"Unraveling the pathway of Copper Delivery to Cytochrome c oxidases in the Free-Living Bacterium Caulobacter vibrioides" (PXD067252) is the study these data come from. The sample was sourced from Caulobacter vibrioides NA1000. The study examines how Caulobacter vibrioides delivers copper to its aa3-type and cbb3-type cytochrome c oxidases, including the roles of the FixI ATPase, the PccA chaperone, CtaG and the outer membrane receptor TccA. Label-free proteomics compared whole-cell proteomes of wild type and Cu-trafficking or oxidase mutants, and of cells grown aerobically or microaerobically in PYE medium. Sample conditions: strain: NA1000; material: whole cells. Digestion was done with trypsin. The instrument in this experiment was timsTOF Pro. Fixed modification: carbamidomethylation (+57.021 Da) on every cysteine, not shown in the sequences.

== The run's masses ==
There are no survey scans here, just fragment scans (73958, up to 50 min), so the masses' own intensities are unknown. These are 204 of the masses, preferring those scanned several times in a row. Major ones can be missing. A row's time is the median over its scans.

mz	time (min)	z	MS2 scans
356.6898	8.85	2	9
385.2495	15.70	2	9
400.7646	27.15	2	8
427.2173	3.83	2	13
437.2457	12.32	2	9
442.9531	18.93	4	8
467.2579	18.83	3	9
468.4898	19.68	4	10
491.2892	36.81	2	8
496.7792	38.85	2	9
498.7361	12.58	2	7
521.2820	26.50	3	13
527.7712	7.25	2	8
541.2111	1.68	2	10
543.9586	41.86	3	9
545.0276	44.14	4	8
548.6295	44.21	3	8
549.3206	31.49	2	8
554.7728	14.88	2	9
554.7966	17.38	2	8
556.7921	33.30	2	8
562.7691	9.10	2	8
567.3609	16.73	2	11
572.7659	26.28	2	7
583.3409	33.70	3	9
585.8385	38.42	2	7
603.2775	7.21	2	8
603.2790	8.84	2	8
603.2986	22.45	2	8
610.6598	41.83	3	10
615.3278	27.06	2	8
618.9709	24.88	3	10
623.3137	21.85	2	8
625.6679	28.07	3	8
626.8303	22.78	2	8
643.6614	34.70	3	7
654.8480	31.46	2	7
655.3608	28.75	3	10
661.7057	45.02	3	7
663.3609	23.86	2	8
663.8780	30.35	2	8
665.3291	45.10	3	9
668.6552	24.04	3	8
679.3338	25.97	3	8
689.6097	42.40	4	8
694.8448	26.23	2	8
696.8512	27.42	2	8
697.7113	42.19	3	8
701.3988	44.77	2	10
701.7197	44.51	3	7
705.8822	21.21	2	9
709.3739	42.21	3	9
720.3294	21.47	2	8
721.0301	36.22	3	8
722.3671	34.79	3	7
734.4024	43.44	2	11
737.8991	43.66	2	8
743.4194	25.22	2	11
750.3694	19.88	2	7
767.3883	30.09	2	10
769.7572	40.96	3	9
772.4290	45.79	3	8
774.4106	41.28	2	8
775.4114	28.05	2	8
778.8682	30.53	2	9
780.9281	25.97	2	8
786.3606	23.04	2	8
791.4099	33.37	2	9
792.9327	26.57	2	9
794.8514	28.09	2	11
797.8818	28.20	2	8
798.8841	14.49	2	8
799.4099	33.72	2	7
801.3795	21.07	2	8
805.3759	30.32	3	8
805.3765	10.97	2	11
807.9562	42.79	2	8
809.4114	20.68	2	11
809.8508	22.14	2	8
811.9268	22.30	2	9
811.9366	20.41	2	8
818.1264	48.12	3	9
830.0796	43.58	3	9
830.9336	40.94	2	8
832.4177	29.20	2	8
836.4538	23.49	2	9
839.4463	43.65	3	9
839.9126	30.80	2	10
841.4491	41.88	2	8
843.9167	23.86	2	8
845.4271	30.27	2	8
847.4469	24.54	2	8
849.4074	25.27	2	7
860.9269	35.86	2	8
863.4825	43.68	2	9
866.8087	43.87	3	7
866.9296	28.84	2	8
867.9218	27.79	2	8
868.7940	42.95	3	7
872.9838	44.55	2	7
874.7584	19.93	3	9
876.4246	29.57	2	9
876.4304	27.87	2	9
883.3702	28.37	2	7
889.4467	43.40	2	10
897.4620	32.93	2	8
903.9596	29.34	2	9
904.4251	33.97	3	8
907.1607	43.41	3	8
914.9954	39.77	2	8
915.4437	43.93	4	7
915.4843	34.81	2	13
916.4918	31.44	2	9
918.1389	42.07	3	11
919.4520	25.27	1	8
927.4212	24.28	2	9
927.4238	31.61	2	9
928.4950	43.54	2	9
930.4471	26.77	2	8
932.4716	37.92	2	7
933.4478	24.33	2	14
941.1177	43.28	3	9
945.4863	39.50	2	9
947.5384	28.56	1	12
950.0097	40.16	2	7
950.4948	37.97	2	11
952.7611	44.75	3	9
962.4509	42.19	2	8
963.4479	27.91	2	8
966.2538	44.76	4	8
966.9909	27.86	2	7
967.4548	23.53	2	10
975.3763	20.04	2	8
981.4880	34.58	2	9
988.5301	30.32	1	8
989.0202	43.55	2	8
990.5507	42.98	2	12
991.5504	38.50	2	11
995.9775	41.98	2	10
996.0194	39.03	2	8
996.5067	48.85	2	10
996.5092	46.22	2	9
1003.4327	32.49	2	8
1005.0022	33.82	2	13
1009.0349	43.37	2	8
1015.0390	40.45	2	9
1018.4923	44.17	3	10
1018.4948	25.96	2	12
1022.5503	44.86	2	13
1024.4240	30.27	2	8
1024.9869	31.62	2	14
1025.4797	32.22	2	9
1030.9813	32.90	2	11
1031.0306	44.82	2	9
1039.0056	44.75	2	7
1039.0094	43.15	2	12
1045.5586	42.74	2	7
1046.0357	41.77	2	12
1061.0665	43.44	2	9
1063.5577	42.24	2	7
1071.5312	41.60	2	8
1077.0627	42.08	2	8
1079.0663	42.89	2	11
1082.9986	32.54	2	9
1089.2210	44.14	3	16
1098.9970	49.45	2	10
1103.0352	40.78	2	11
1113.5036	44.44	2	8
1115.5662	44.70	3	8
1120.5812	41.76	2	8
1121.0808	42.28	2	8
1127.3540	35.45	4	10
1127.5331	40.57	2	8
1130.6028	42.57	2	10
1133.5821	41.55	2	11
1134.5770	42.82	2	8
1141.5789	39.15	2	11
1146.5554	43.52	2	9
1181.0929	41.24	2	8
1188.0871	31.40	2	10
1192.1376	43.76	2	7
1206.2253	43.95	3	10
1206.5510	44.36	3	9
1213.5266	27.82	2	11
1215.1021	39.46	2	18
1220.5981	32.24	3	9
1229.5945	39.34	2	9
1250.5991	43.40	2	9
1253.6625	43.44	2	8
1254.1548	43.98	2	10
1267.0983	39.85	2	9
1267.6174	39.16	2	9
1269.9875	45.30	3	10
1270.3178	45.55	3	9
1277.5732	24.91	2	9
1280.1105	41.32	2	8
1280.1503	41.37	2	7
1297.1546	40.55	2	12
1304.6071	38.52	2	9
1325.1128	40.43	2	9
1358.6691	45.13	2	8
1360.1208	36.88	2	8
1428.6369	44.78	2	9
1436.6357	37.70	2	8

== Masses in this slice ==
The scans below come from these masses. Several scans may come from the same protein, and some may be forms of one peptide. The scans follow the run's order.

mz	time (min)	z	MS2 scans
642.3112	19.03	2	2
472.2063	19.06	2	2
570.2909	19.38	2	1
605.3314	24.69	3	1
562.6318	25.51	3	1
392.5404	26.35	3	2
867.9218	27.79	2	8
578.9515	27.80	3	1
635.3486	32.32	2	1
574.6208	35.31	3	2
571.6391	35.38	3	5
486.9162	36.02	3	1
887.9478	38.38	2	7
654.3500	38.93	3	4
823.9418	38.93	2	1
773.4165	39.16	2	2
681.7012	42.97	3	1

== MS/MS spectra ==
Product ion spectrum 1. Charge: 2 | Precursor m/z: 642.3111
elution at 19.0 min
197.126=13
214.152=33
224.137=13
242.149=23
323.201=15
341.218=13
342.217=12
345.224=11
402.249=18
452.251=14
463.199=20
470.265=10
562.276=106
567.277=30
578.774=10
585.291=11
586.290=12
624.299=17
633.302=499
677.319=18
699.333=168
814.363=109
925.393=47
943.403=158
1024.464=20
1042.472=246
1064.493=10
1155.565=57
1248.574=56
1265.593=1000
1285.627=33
Hits:
1) QLVEDHCGGIR | 0.99
Protein: NADH-quinone oxidoreductase subunit F (nuoF, A0A0H3C9B9)
Matched peaks: a2 214.152, b2-18 224.137, b2 242.149, b3 341.218, y3 345.224, y4 402.249, b4-18 452.251, y8-18^2 463.199, b4 470.265, y5 562.276, b5-18 567.277, b5 585.291, parent-18^2 633.302, y6 699.333, y7 814.363, y8-18 925.393, y8 943.403, y9-18 1024.464, y9 1042.472, y10 1155.565

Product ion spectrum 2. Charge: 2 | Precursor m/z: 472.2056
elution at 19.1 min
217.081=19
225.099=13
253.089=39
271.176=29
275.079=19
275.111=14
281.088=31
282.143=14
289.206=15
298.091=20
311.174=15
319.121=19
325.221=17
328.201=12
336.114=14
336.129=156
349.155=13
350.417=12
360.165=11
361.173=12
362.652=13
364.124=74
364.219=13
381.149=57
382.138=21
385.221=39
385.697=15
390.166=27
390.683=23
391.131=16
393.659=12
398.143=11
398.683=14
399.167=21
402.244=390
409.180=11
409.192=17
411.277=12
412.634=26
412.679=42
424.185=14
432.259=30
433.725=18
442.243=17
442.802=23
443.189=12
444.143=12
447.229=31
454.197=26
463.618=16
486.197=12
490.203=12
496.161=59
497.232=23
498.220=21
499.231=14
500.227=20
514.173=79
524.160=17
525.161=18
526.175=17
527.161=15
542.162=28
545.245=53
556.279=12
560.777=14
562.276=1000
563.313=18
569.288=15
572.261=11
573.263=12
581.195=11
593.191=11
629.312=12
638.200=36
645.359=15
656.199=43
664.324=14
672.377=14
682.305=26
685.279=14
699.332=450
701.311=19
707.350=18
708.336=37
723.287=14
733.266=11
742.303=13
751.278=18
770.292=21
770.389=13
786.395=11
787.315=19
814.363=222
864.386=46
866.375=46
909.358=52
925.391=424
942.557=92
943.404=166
Compared with scan 1, this peptide measures about 340.21 Da lighter. Shared peaks include that scan's y4, y5, y6 and y7.
Hits:
1) EDHCGGIR | 0.99
Protein: NADH-quinone oxidoreductase subunit F (nuoF, A0A0H3C9B9)
Matched peaks: a2 217.081, y2-17 271.176, internal-CGG 275.079, y3-17 328.201, b3-18 364.124, b3 382.138, y4-17 385.221, y7-18^2 398.683, y7-17^2 399.167, y4 402.244, b4-18 524.160, b4 542.162, y5-17 545.245, y5 562.276, b6-18 638.200, b6 656.199, y6-17 682.305, y6 699.332, b7-18 751.278, y7 814.363, parent 943.404

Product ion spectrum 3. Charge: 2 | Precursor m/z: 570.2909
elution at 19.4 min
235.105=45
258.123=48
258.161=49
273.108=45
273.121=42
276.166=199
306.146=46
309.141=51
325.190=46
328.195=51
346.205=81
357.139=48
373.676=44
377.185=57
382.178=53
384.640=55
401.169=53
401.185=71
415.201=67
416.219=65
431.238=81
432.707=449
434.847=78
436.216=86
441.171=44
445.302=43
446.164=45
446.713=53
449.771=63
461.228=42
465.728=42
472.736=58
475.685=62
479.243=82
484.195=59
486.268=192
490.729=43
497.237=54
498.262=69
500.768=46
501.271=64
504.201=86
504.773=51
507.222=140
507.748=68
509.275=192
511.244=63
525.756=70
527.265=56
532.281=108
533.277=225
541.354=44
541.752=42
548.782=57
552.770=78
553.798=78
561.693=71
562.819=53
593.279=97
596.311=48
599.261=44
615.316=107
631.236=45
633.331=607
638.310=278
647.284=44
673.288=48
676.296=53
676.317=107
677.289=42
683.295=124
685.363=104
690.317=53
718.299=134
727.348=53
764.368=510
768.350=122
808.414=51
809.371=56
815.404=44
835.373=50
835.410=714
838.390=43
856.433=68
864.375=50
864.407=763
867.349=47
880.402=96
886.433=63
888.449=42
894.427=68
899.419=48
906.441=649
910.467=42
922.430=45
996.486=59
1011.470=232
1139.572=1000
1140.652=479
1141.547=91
Hits: no peptide assigned
Part of the spectrum fits: AYAAMTTNAAR, 2+, precursor 570.78. Ions: b2 235.105, b3 306.146, y4 431.238, y5 532.281, y6 633.331, y7 764.368, y8 835.410, y9 906.441

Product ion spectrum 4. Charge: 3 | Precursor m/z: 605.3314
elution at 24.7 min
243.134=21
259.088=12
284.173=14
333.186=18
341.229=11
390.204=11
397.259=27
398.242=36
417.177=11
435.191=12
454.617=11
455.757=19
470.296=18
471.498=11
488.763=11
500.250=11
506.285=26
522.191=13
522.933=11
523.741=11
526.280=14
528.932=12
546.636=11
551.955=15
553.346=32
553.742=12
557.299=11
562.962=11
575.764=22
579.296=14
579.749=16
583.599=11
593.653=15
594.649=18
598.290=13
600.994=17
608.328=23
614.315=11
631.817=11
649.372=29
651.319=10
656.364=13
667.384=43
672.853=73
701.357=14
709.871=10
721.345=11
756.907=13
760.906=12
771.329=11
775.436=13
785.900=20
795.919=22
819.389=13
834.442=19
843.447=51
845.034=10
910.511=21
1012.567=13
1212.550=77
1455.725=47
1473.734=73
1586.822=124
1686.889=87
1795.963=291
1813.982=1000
Hits:
1) KVIEEGFTDKNGVLHK | 0.99
Protein: K(+)-insensitive pyrophosphate-energized proton pump (hppA, Q9A8J0)
Matched peaks: y2 284.173, y3 397.259, y7^2 398.242, internal-EGFT 435.191, y8^2 455.757, b4 470.296, y9^2 506.285, y5 553.346, y11^2 608.328, b12-17^2 651.319, b6 656.364, y6 667.384, y12^2 672.853, b14-18^2 756.907, b15^2 834.442, y15^2 843.447, y8 910.511, y13-18 1455.725, y13 1473.734, y14 1586.822, parent 1813.982

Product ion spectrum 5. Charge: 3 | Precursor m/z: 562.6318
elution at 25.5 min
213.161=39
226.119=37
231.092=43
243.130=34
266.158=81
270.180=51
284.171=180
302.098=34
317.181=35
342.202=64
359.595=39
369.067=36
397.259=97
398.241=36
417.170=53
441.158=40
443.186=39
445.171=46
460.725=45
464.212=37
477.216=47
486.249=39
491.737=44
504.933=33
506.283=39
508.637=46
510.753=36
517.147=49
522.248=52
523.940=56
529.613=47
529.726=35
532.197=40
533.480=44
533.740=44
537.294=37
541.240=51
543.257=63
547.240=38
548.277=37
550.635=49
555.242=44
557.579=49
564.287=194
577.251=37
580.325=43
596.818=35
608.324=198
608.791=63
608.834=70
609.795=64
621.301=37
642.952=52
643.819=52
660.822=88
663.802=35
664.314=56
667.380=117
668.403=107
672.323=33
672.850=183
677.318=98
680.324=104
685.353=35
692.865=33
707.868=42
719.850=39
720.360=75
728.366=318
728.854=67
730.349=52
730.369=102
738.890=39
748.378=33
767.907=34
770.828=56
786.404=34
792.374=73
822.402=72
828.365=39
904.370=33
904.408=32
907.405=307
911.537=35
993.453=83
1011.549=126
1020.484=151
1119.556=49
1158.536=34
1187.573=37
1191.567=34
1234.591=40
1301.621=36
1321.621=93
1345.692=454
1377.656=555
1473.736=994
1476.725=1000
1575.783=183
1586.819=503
Relative to scan 4, this peptide measures about 128.10 Da lighter. Shared peaks include scan 4's y3, y6, y7^2, y9^2, y11^2, y12^2, y13 and y14. Moved by the same mass: scan 4's b4 to 342.202 (b3 here).
Hits:
1) VIEEGFTDKNGVLHK | 0.99
Protein: K(+)-insensitive pyrophosphate-energized proton pump (hppA, Q9A8J0)
Matched peaks: b2 213.161, internal-GVL 270.180, y2 284.171, b3 342.202, y3 397.259, y7^2 398.241, y9^2 506.283, y14^3 529.613, y11^2 608.324, y6 667.380, y12^2 672.850, b13-18^2 692.865, y13-18^2 728.366, y13-17^2 728.854, y9 1011.549, y13 1473.736, y14 1586.819
Apparently also in the isolation window: IVVGSNVIDHEHVDR, 3+, precursor 563.63. Ions: y6 792.374, y7 907.405, y8 1020.484, y9 1119.556, y12 1377.656, y13 1476.725, y14 1575.783

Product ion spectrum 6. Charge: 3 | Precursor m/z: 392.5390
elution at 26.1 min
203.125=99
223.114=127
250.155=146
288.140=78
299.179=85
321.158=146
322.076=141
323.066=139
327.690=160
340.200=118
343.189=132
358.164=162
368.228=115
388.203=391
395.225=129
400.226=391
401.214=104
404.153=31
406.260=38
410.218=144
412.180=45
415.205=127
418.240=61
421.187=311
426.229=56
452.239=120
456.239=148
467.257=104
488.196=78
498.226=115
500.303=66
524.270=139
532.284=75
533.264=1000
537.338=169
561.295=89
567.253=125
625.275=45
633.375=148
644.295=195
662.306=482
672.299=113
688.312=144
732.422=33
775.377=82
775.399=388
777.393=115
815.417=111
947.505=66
Hits:
1) MVGILEDKDR | 0.99
Protein: NADH-quinone oxidoreductase subunit F (nuoF, A0A0H3C9B9)
Matched peaks: a2 203.125, b3 288.140, internal-LED 358.164, y6^2 388.203, y3-18 400.226, y3-17 401.214, y3 418.240, internal-EDKD 488.196, y4 533.264, y5-18 644.295, y5 662.306, y6 775.399

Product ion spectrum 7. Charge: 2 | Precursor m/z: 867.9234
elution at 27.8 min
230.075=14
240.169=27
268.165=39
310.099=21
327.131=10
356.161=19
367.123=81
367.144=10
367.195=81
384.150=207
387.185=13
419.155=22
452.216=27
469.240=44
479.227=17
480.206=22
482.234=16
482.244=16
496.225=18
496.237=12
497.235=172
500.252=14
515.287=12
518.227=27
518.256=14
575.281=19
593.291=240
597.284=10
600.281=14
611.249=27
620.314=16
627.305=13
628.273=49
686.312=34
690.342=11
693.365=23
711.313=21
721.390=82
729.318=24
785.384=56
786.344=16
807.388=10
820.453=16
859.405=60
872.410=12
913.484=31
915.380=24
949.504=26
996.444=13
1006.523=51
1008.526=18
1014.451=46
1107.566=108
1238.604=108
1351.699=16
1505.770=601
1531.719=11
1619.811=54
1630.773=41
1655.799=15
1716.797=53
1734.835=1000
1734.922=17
Hits:
1) DNPGIMTGEVKPEYGK | 0.99
Protein: K(+)-insensitive pyrophosphate-energized proton pump (hppA, Q9A8J0)
Matched peaks: b2 230.075, internal-PGI 268.165, b3-17 310.099, b3 327.131, b4-17 367.123, y3 367.195, b4 384.150, internal-TGEV 387.185, internal-MTGE 419.155, a5 469.240, b5-18 479.227, b5-17 480.206, y4 496.237, b5 497.235, internal-PGIMT 500.252, internal-KPEY 518.256, y5-18 575.281, y5 593.291, a6 600.281, b6-17 611.249, b12^2 620.314, b6 628.273, b7-18 711.313, y6 721.390, b7 729.318, b8 786.344, y7 820.453, parent-17^2 859.405, b9 915.380, y8 949.504, b10-18 996.444, y9 1006.523, b10 1014.451, y10 1107.566, y11 1238.604, y12 1351.699, y14 1505.770, b14 1531.719, y15 1619.811, parent 1734.835

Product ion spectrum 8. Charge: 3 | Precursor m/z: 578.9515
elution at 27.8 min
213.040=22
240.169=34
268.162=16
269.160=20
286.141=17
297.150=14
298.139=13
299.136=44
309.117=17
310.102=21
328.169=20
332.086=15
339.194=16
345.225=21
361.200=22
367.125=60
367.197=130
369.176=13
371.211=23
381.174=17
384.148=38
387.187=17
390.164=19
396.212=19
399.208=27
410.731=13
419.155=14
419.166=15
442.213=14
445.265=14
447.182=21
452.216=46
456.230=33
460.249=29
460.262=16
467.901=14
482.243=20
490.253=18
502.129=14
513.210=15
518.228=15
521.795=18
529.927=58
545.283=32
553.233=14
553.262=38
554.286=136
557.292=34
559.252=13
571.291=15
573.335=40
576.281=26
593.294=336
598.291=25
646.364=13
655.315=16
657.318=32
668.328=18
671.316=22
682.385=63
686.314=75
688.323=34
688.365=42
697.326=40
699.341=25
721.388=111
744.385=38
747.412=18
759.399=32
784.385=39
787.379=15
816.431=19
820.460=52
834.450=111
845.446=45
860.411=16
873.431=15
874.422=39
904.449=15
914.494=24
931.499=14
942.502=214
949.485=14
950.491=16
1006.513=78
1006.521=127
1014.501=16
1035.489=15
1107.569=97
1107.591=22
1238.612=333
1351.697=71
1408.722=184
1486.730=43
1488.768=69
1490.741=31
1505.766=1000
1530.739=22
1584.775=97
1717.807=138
The same neutral mass as scan 7, at another charge and at about the same time. The peaks in common include scan 7's y5, y6, y7, y9, y10, y11, y12 and y14.
Hits:
1) DNPGIMTGEVKPEYGK | 0.99
Protein: K(+)-insensitive pyrophosphate-energized proton pump (hppA, Q9A8J0)
Matched peaks: internal-GEV 286.141, y5^2 297.150, a3 299.136, b3-18 309.117, b3-17 310.102, y6^2 361.200, b4-17 367.125, y3 367.197, b4 384.148, internal-TGEV 387.187, internal-PEY 390.164, internal-PGIM 399.208, y7^2 410.731, y10-18^2 545.283, y10^2 554.286, y5 593.294, y6 721.388, y14-18^2 744.385, y7 820.460, y8-18 931.499, y9 1006.521, y10 1107.569, y11 1238.612, y12 1351.697, y13 1408.722, y14 1505.766

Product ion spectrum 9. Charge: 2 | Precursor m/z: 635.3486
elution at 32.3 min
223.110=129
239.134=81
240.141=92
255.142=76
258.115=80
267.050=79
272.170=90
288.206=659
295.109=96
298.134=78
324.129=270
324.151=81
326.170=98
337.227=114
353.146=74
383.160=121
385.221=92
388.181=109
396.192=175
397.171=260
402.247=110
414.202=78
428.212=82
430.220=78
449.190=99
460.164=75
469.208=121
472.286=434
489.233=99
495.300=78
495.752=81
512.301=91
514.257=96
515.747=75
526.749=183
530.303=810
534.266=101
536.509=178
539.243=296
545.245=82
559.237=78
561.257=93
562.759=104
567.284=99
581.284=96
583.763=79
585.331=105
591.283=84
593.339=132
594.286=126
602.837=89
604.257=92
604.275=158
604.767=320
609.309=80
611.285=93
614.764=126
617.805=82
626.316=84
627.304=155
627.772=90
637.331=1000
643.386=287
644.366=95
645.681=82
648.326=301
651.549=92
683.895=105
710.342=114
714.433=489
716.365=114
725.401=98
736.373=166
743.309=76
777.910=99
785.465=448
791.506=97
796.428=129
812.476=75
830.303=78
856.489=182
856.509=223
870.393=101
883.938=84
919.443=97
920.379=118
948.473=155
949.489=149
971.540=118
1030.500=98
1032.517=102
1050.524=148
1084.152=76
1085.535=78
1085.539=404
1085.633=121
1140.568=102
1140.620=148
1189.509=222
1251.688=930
Hits:
1) QGLDAAALGAQVR | 0.99
Protein: HipB transcriptional regulator (CCNA_00481, A0A0H3C5I2)
Matched peaks: y3-17 385.221, b4-18 396.192, b4-17 397.171, y3 402.247, b4 414.202, y5 530.303, b6-17 539.243, b7-18 609.309, b7 627.304, y6 643.386, y7 714.433, y8 785.465, y9 856.509, y10 971.540

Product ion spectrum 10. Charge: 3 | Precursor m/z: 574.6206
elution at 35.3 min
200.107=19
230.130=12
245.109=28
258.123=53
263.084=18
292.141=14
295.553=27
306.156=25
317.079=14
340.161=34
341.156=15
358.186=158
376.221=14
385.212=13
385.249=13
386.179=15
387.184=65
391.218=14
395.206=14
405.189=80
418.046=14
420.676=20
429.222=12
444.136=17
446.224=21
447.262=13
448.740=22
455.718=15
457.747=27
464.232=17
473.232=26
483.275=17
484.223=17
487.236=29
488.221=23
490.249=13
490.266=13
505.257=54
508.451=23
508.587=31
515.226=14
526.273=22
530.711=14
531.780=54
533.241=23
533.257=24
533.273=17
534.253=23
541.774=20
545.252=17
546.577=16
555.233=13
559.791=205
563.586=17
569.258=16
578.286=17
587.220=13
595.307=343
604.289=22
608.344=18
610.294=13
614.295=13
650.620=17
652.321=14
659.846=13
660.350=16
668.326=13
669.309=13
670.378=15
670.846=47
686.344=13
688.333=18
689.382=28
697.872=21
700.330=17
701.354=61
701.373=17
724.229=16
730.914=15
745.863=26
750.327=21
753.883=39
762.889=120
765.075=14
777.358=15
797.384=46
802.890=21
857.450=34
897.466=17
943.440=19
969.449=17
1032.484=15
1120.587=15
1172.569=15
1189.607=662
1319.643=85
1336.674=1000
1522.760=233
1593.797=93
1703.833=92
Hits:
1) GAAWFAGFGRPNNAGTK | 0.99
Protein: NADH-quinone oxidoreductase subunit F (nuoF, A0A0H3C9B9)
Matched peaks: internal-AW-28 230.130, internal-AW 258.123, a4 358.186, y4 376.221, b4 386.179, y9-18^2 448.740, y9^2 457.747, y5-17 473.232, y5 490.266, a5 505.257, b5 533.257, b11^2 559.791, y12^2 595.307, b6 604.289, y13-18^2 659.846, y13-18^2+i 660.350, b14-18^2 700.330, y7 701.354, y8 857.450, y9-17 897.466, y12-17 1172.569, y12 1189.607, y13-17 1319.643, y13 1336.674, y14 1522.760, y15 1593.797

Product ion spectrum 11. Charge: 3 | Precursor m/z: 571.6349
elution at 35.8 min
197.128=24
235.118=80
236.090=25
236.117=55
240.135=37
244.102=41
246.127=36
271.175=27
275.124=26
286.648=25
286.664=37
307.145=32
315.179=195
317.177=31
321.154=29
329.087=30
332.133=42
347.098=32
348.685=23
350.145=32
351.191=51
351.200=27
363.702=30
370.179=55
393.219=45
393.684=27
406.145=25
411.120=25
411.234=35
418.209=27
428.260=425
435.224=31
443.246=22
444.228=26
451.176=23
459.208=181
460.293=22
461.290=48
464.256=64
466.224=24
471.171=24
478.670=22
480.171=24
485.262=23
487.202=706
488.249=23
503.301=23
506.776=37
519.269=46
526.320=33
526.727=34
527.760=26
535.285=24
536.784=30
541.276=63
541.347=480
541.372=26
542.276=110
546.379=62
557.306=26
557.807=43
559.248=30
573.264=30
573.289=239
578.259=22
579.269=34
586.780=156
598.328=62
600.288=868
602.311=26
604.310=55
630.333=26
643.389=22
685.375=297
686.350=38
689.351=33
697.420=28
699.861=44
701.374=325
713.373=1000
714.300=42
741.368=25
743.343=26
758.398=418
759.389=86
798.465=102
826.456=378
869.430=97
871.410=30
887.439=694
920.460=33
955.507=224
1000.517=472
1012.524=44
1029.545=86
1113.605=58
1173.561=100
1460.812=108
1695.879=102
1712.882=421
Hits:
1) HDPHLLIEGCLIAS(-h2o)R | 0.85
2) none of these | 0.15
Protein: NADH-quinone oxidoreductase subunit F (nuoF, A0A0H3C9B9)
Matched peaks: internal-PH 235.118, b4^2 244.102, y5^2 271.175, y3 315.179, b3-18 332.133, b3 350.145, y6^2 351.191, y4-17 411.234, y4 428.260, y8-18^2 435.224, y8^2 444.228, a4 459.208, internal-PHLL 461.290, b4 487.202, y5 541.347, y10^2 557.306, b10^2 586.780, b5 600.288, a6 685.375, b12^2 699.861, y6 701.374, b6 713.373, y7-17 741.368, y7 758.398, a7 798.465, b7 826.456, y8-18 869.430, y8 887.439, b8 955.507, y9 1000.517, b9 1012.524, y10 1113.605, y13 1460.812, parent 1712.882

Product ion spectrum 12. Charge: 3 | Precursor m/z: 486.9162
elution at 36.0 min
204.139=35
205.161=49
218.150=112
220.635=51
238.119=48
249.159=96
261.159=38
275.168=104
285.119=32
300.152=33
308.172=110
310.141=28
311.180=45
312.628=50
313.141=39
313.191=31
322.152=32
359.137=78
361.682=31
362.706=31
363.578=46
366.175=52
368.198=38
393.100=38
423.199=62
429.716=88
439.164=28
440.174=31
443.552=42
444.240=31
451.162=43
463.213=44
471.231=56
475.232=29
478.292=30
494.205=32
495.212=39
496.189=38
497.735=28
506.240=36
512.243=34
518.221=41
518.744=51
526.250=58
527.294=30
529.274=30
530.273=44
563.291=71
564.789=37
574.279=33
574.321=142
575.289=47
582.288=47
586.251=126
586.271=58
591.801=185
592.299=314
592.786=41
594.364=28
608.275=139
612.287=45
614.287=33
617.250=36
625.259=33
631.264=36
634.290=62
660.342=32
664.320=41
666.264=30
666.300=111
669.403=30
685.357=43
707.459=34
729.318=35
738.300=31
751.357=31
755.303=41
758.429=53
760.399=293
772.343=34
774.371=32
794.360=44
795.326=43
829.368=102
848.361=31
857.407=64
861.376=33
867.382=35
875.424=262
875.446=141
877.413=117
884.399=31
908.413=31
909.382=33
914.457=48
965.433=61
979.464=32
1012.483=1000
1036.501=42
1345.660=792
Hits:
1) LYGLHDWGLEGAK | 0.99
Protein: NADH-quinone oxidoreductase subunit F (nuoF, A0A0H3C9B9)
Matched peaks: y2 218.150, a2 249.159, y3 275.168, internal-GLH 308.172, internal-DWG 359.137, internal-LHD 366.175, internal-GLHD 423.199, y9-18^2 497.735, y10^2 563.291, y6 574.321, y11^2 591.801, b10^2 592.786, b11-18^2 612.287, y12-18^2 664.320, y7 760.399, y8-18 857.407, y8 875.424, y9 1012.483, y12 1345.660

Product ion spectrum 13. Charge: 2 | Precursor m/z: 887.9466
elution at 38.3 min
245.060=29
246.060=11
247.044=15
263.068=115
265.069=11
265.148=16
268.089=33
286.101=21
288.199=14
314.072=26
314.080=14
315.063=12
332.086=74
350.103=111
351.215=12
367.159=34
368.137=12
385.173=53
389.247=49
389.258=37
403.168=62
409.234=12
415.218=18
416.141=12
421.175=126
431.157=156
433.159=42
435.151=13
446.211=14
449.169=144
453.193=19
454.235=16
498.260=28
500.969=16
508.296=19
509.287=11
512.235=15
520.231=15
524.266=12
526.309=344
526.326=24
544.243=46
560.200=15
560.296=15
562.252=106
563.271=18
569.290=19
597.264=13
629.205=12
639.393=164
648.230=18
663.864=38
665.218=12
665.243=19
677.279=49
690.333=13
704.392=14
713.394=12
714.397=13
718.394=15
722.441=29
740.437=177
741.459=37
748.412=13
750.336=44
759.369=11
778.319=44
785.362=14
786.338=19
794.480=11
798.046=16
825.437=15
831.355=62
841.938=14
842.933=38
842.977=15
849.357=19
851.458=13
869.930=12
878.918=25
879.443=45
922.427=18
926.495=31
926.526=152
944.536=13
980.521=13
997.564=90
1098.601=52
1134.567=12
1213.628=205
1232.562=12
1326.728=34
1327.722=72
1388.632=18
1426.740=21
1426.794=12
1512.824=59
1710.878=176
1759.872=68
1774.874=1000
Hits:
1) M(ox)DSVIDTAWTIHTLR | 0.99
Protein: DUF2170 domain-containing protein (CCNA_02448, A0A0H3C934)
Matched peaks: b2-18 245.060, b2 263.068, b3-64 286.101, y2 288.199, b3-18 332.086, b3 350.103, b4-64 385.173, y3 389.247, internal-DSVI 415.218, a4 421.175, b4-18 431.157, b4 449.169, y4-18 508.296, y4-17 509.287, y4 526.309, b5-18 544.243, b5 562.252, y5 639.393, y11^2 663.864, b6 677.279, y12-18^2 704.392, y12^2 713.394, y6-18 722.441, y6 740.437, y13-17^2 748.412, a7 750.336, b7 778.319, b8-64 785.362, b8-18 831.355, b8 849.357, parent-17^2 879.443, y7 926.526, y8-17 980.521, y8 997.564, y9 1098.601, y10 1213.628, y11 1326.728, y13 1512.824, parent 1774.874

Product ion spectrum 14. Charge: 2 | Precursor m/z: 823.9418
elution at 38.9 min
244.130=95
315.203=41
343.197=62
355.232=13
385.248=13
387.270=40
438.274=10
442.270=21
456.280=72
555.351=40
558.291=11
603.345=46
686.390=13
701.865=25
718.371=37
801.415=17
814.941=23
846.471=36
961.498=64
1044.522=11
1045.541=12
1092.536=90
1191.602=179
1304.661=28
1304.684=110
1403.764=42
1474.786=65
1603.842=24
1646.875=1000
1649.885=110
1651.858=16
Hits:
1) TAAVIVMDKDTDLVR | 0.99
Protein: NADH-quinone oxidoreductase subunit F (nuoF, A0A0H3C9B9)
Matched peaks: b3 244.130, a4 315.203, b4 343.197, internal-AAVI 355.232, y3 387.270, b5-18 438.274, b5 456.280, b6 555.351, y5 603.345, b7 686.390, y6 718.371, b8 801.415, parent-18^2 814.941, y7 846.471, y8 961.498, b10 1044.522, y9 1092.536, y10 1191.602, y11 1304.684, y12 1403.764, y13 1474.786, parent 1646.875

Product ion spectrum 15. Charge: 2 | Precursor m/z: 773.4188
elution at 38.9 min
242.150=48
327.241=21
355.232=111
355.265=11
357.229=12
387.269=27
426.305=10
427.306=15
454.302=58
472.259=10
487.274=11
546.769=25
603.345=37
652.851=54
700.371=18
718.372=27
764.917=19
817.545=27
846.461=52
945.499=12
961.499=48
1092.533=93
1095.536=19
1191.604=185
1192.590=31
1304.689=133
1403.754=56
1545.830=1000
Relative to scan 14, this peptide measures about 101.05 Da lighter. Shared peaks include that scan's y5, y6, y7, y8, y9, y10, y11 and y12. Shifted by that mass: scan 14's b4 to 242.150 (b3 here), b5 to 355.232 (b4 here), b6 to 454.302 (b5 here), b8 to 700.371 (b7 here).
Hits:
1) AAVIVMDKDTDLVR | 0.99
Protein: NADH-quinone oxidoreductase subunit F (nuoF, A0A0H3C9B9)
Matched peaks: b3 242.150, a4 327.241, b4 355.232, y3 387.269, a5 426.305, b5 454.302, y9^2 546.769, y5 603.345, y11^2 652.851, b7 700.371, y6 718.372, parent-17^2 764.917, y7 846.461, y8 961.499, y9 1092.533, y10 1191.604, y11 1304.689, y12 1403.754, parent 1545.830

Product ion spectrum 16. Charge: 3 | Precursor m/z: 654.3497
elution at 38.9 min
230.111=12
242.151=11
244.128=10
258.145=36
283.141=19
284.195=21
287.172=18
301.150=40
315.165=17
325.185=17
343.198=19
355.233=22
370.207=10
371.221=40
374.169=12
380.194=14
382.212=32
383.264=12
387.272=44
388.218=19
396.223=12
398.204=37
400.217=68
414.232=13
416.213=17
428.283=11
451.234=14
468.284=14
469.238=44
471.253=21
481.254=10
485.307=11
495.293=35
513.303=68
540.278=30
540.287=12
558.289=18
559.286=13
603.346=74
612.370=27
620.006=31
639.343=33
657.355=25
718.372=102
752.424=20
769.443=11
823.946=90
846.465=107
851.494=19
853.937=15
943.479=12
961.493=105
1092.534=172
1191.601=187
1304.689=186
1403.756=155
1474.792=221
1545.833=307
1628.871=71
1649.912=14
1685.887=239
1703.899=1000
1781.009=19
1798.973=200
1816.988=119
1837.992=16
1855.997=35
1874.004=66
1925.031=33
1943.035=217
Compared with scan 14, the neutral mass is about 314.16 Da heavier. Recurring here: scan 14's y6, y7, y8, y9, y10, y11, y12 and y13. Shifted by that mass: scan 14's b3 to 558.289 (b7 here), b4 to 657.355 (b8 here).
Hits:
1) SGLGTAAVIVMDKDTDLVR | 0.99
Protein: NADH-quinone oxidoreductase subunit F (nuoF, A0A0H3C9B9)
Matched peaks: internal-GTA 230.111, internal-AAV 242.151, internal-DK 244.128, b3 258.145, internal-AVI 284.195, a4 287.172, internal-GTAA 301.150, b4 315.165, internal-LGTA 343.198, internal-AAVI 355.233, internal-AVIV 383.264, y3 387.272, a5 388.218, b5-18 398.204, b5 416.213, b6-18 469.238, y8^2 481.254, b7-18 540.278, b7 558.289, y5 603.346, b8-18 639.343, b8 657.355, y6 718.372, b9-18 752.424, y15^2 823.946, y7 846.465, b10-18 851.494, y8-18 943.479, y8 961.493, y9 1092.534, y10 1191.601, y11 1304.689, y12 1403.756, y13 1474.792, y14 1545.833, y15-18 1628.871, y16-18 1685.887, y16 1703.899, y17-18 1798.973, y17 1816.988, y18-18 1855.997, y18 1874.004

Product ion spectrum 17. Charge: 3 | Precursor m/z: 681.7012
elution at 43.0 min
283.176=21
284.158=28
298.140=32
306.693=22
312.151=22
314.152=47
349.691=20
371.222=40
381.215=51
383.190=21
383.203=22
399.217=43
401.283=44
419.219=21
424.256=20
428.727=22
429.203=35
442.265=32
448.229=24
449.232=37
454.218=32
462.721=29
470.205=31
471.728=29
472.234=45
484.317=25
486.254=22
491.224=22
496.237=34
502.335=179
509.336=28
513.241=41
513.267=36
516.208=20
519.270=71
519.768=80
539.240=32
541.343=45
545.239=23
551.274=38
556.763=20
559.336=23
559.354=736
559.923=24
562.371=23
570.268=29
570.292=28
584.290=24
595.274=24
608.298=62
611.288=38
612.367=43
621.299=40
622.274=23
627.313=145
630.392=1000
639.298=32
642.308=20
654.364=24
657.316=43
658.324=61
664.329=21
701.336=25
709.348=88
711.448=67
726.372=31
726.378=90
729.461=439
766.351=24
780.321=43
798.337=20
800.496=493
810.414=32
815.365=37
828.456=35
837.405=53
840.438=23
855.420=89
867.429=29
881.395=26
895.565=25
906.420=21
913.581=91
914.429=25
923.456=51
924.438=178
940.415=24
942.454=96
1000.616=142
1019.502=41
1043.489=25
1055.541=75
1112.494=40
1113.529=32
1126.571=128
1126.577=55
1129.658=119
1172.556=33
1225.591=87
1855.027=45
Hits:
1) GMPTTVNNVESIAVAGTILR | 0.99
Protein: NADH-quinone oxidoreductase subunit F (nuoF, A0A0H3C9B9)
Matched peaks: y6-18^2 306.693, y3 401.283, b5-18 470.205, y4-18 484.317, y4 502.335, internal-PTTVN 513.267, y5-18 541.343, y5 559.354, internal-PTTVNN 627.313, y6 630.392, b7 701.336, y7-18 711.448, y7 729.461, b8-17 798.337, y8 800.496, b8 815.365, y9-18 895.565, y9 913.581, b9 914.429, y10 1000.616, b10 1043.489, b11-18 1112.494, y11 1129.658, b12-18 1225.591, y18 1855.027

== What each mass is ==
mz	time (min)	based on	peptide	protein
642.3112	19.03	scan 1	QLVEDHCGGIR	nuoF
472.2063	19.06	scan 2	EDHCGGIR	nuoF
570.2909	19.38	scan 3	unlabelled	-
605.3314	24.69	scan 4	KVIEEGFTDKNGVLHK	hppA
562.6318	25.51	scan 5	VIEEGFTDKNGVLHK	hppA
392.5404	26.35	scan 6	MVGILEDKDR	nuoF
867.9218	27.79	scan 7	DNPGIMTGEVKPEYGK	hppA
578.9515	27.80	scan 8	DNPGIMTGEVKPEYGK	hppA
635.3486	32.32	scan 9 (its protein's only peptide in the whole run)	QGLDAAALGAQVR	HipB transcriptional regulator (A0A0H3C5I2) (rests on one peptide)
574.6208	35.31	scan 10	GAAWFAGFGRPNNAGTK	nuoF
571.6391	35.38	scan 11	HDPHLLIEGCLIAS(-h2o)R	nuoF
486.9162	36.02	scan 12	LYGLHDWGLEGAK	nuoF
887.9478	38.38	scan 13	M(ox)DSVIDTAWTIHTLR	DUF2170 domain-containing protein (A0A0H3C934)
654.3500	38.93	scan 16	SGLGTAAVIVMDKDTDLVR	nuoF
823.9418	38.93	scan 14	TAAVIVMDKDTDLVR	nuoF
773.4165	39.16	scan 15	AAVIVMDKDTDLVR	nuoF
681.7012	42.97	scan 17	GMPTTVNNVESIAVAGTILR	nuoF

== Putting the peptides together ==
- Scans 1, 2, 6, 10, 11, 12, 14, 15, 16 and 17: 10 peptides of NADH-quinone oxidoreductase subunit F (nuoF, A0A0H3C9B9). These scans cover residues 1-10, 15-27, 104-118, 207-226, 228-244, 268-278 and 317-335 of its 439 residues.
- Scans 4, 5, 7 and 8: 3 peptides of K(+)-insensitive pyrophosphate-energized proton pump (hppA, Q9A8J0). These scans cover residues 559-574 and 648-663 of its 712 residues.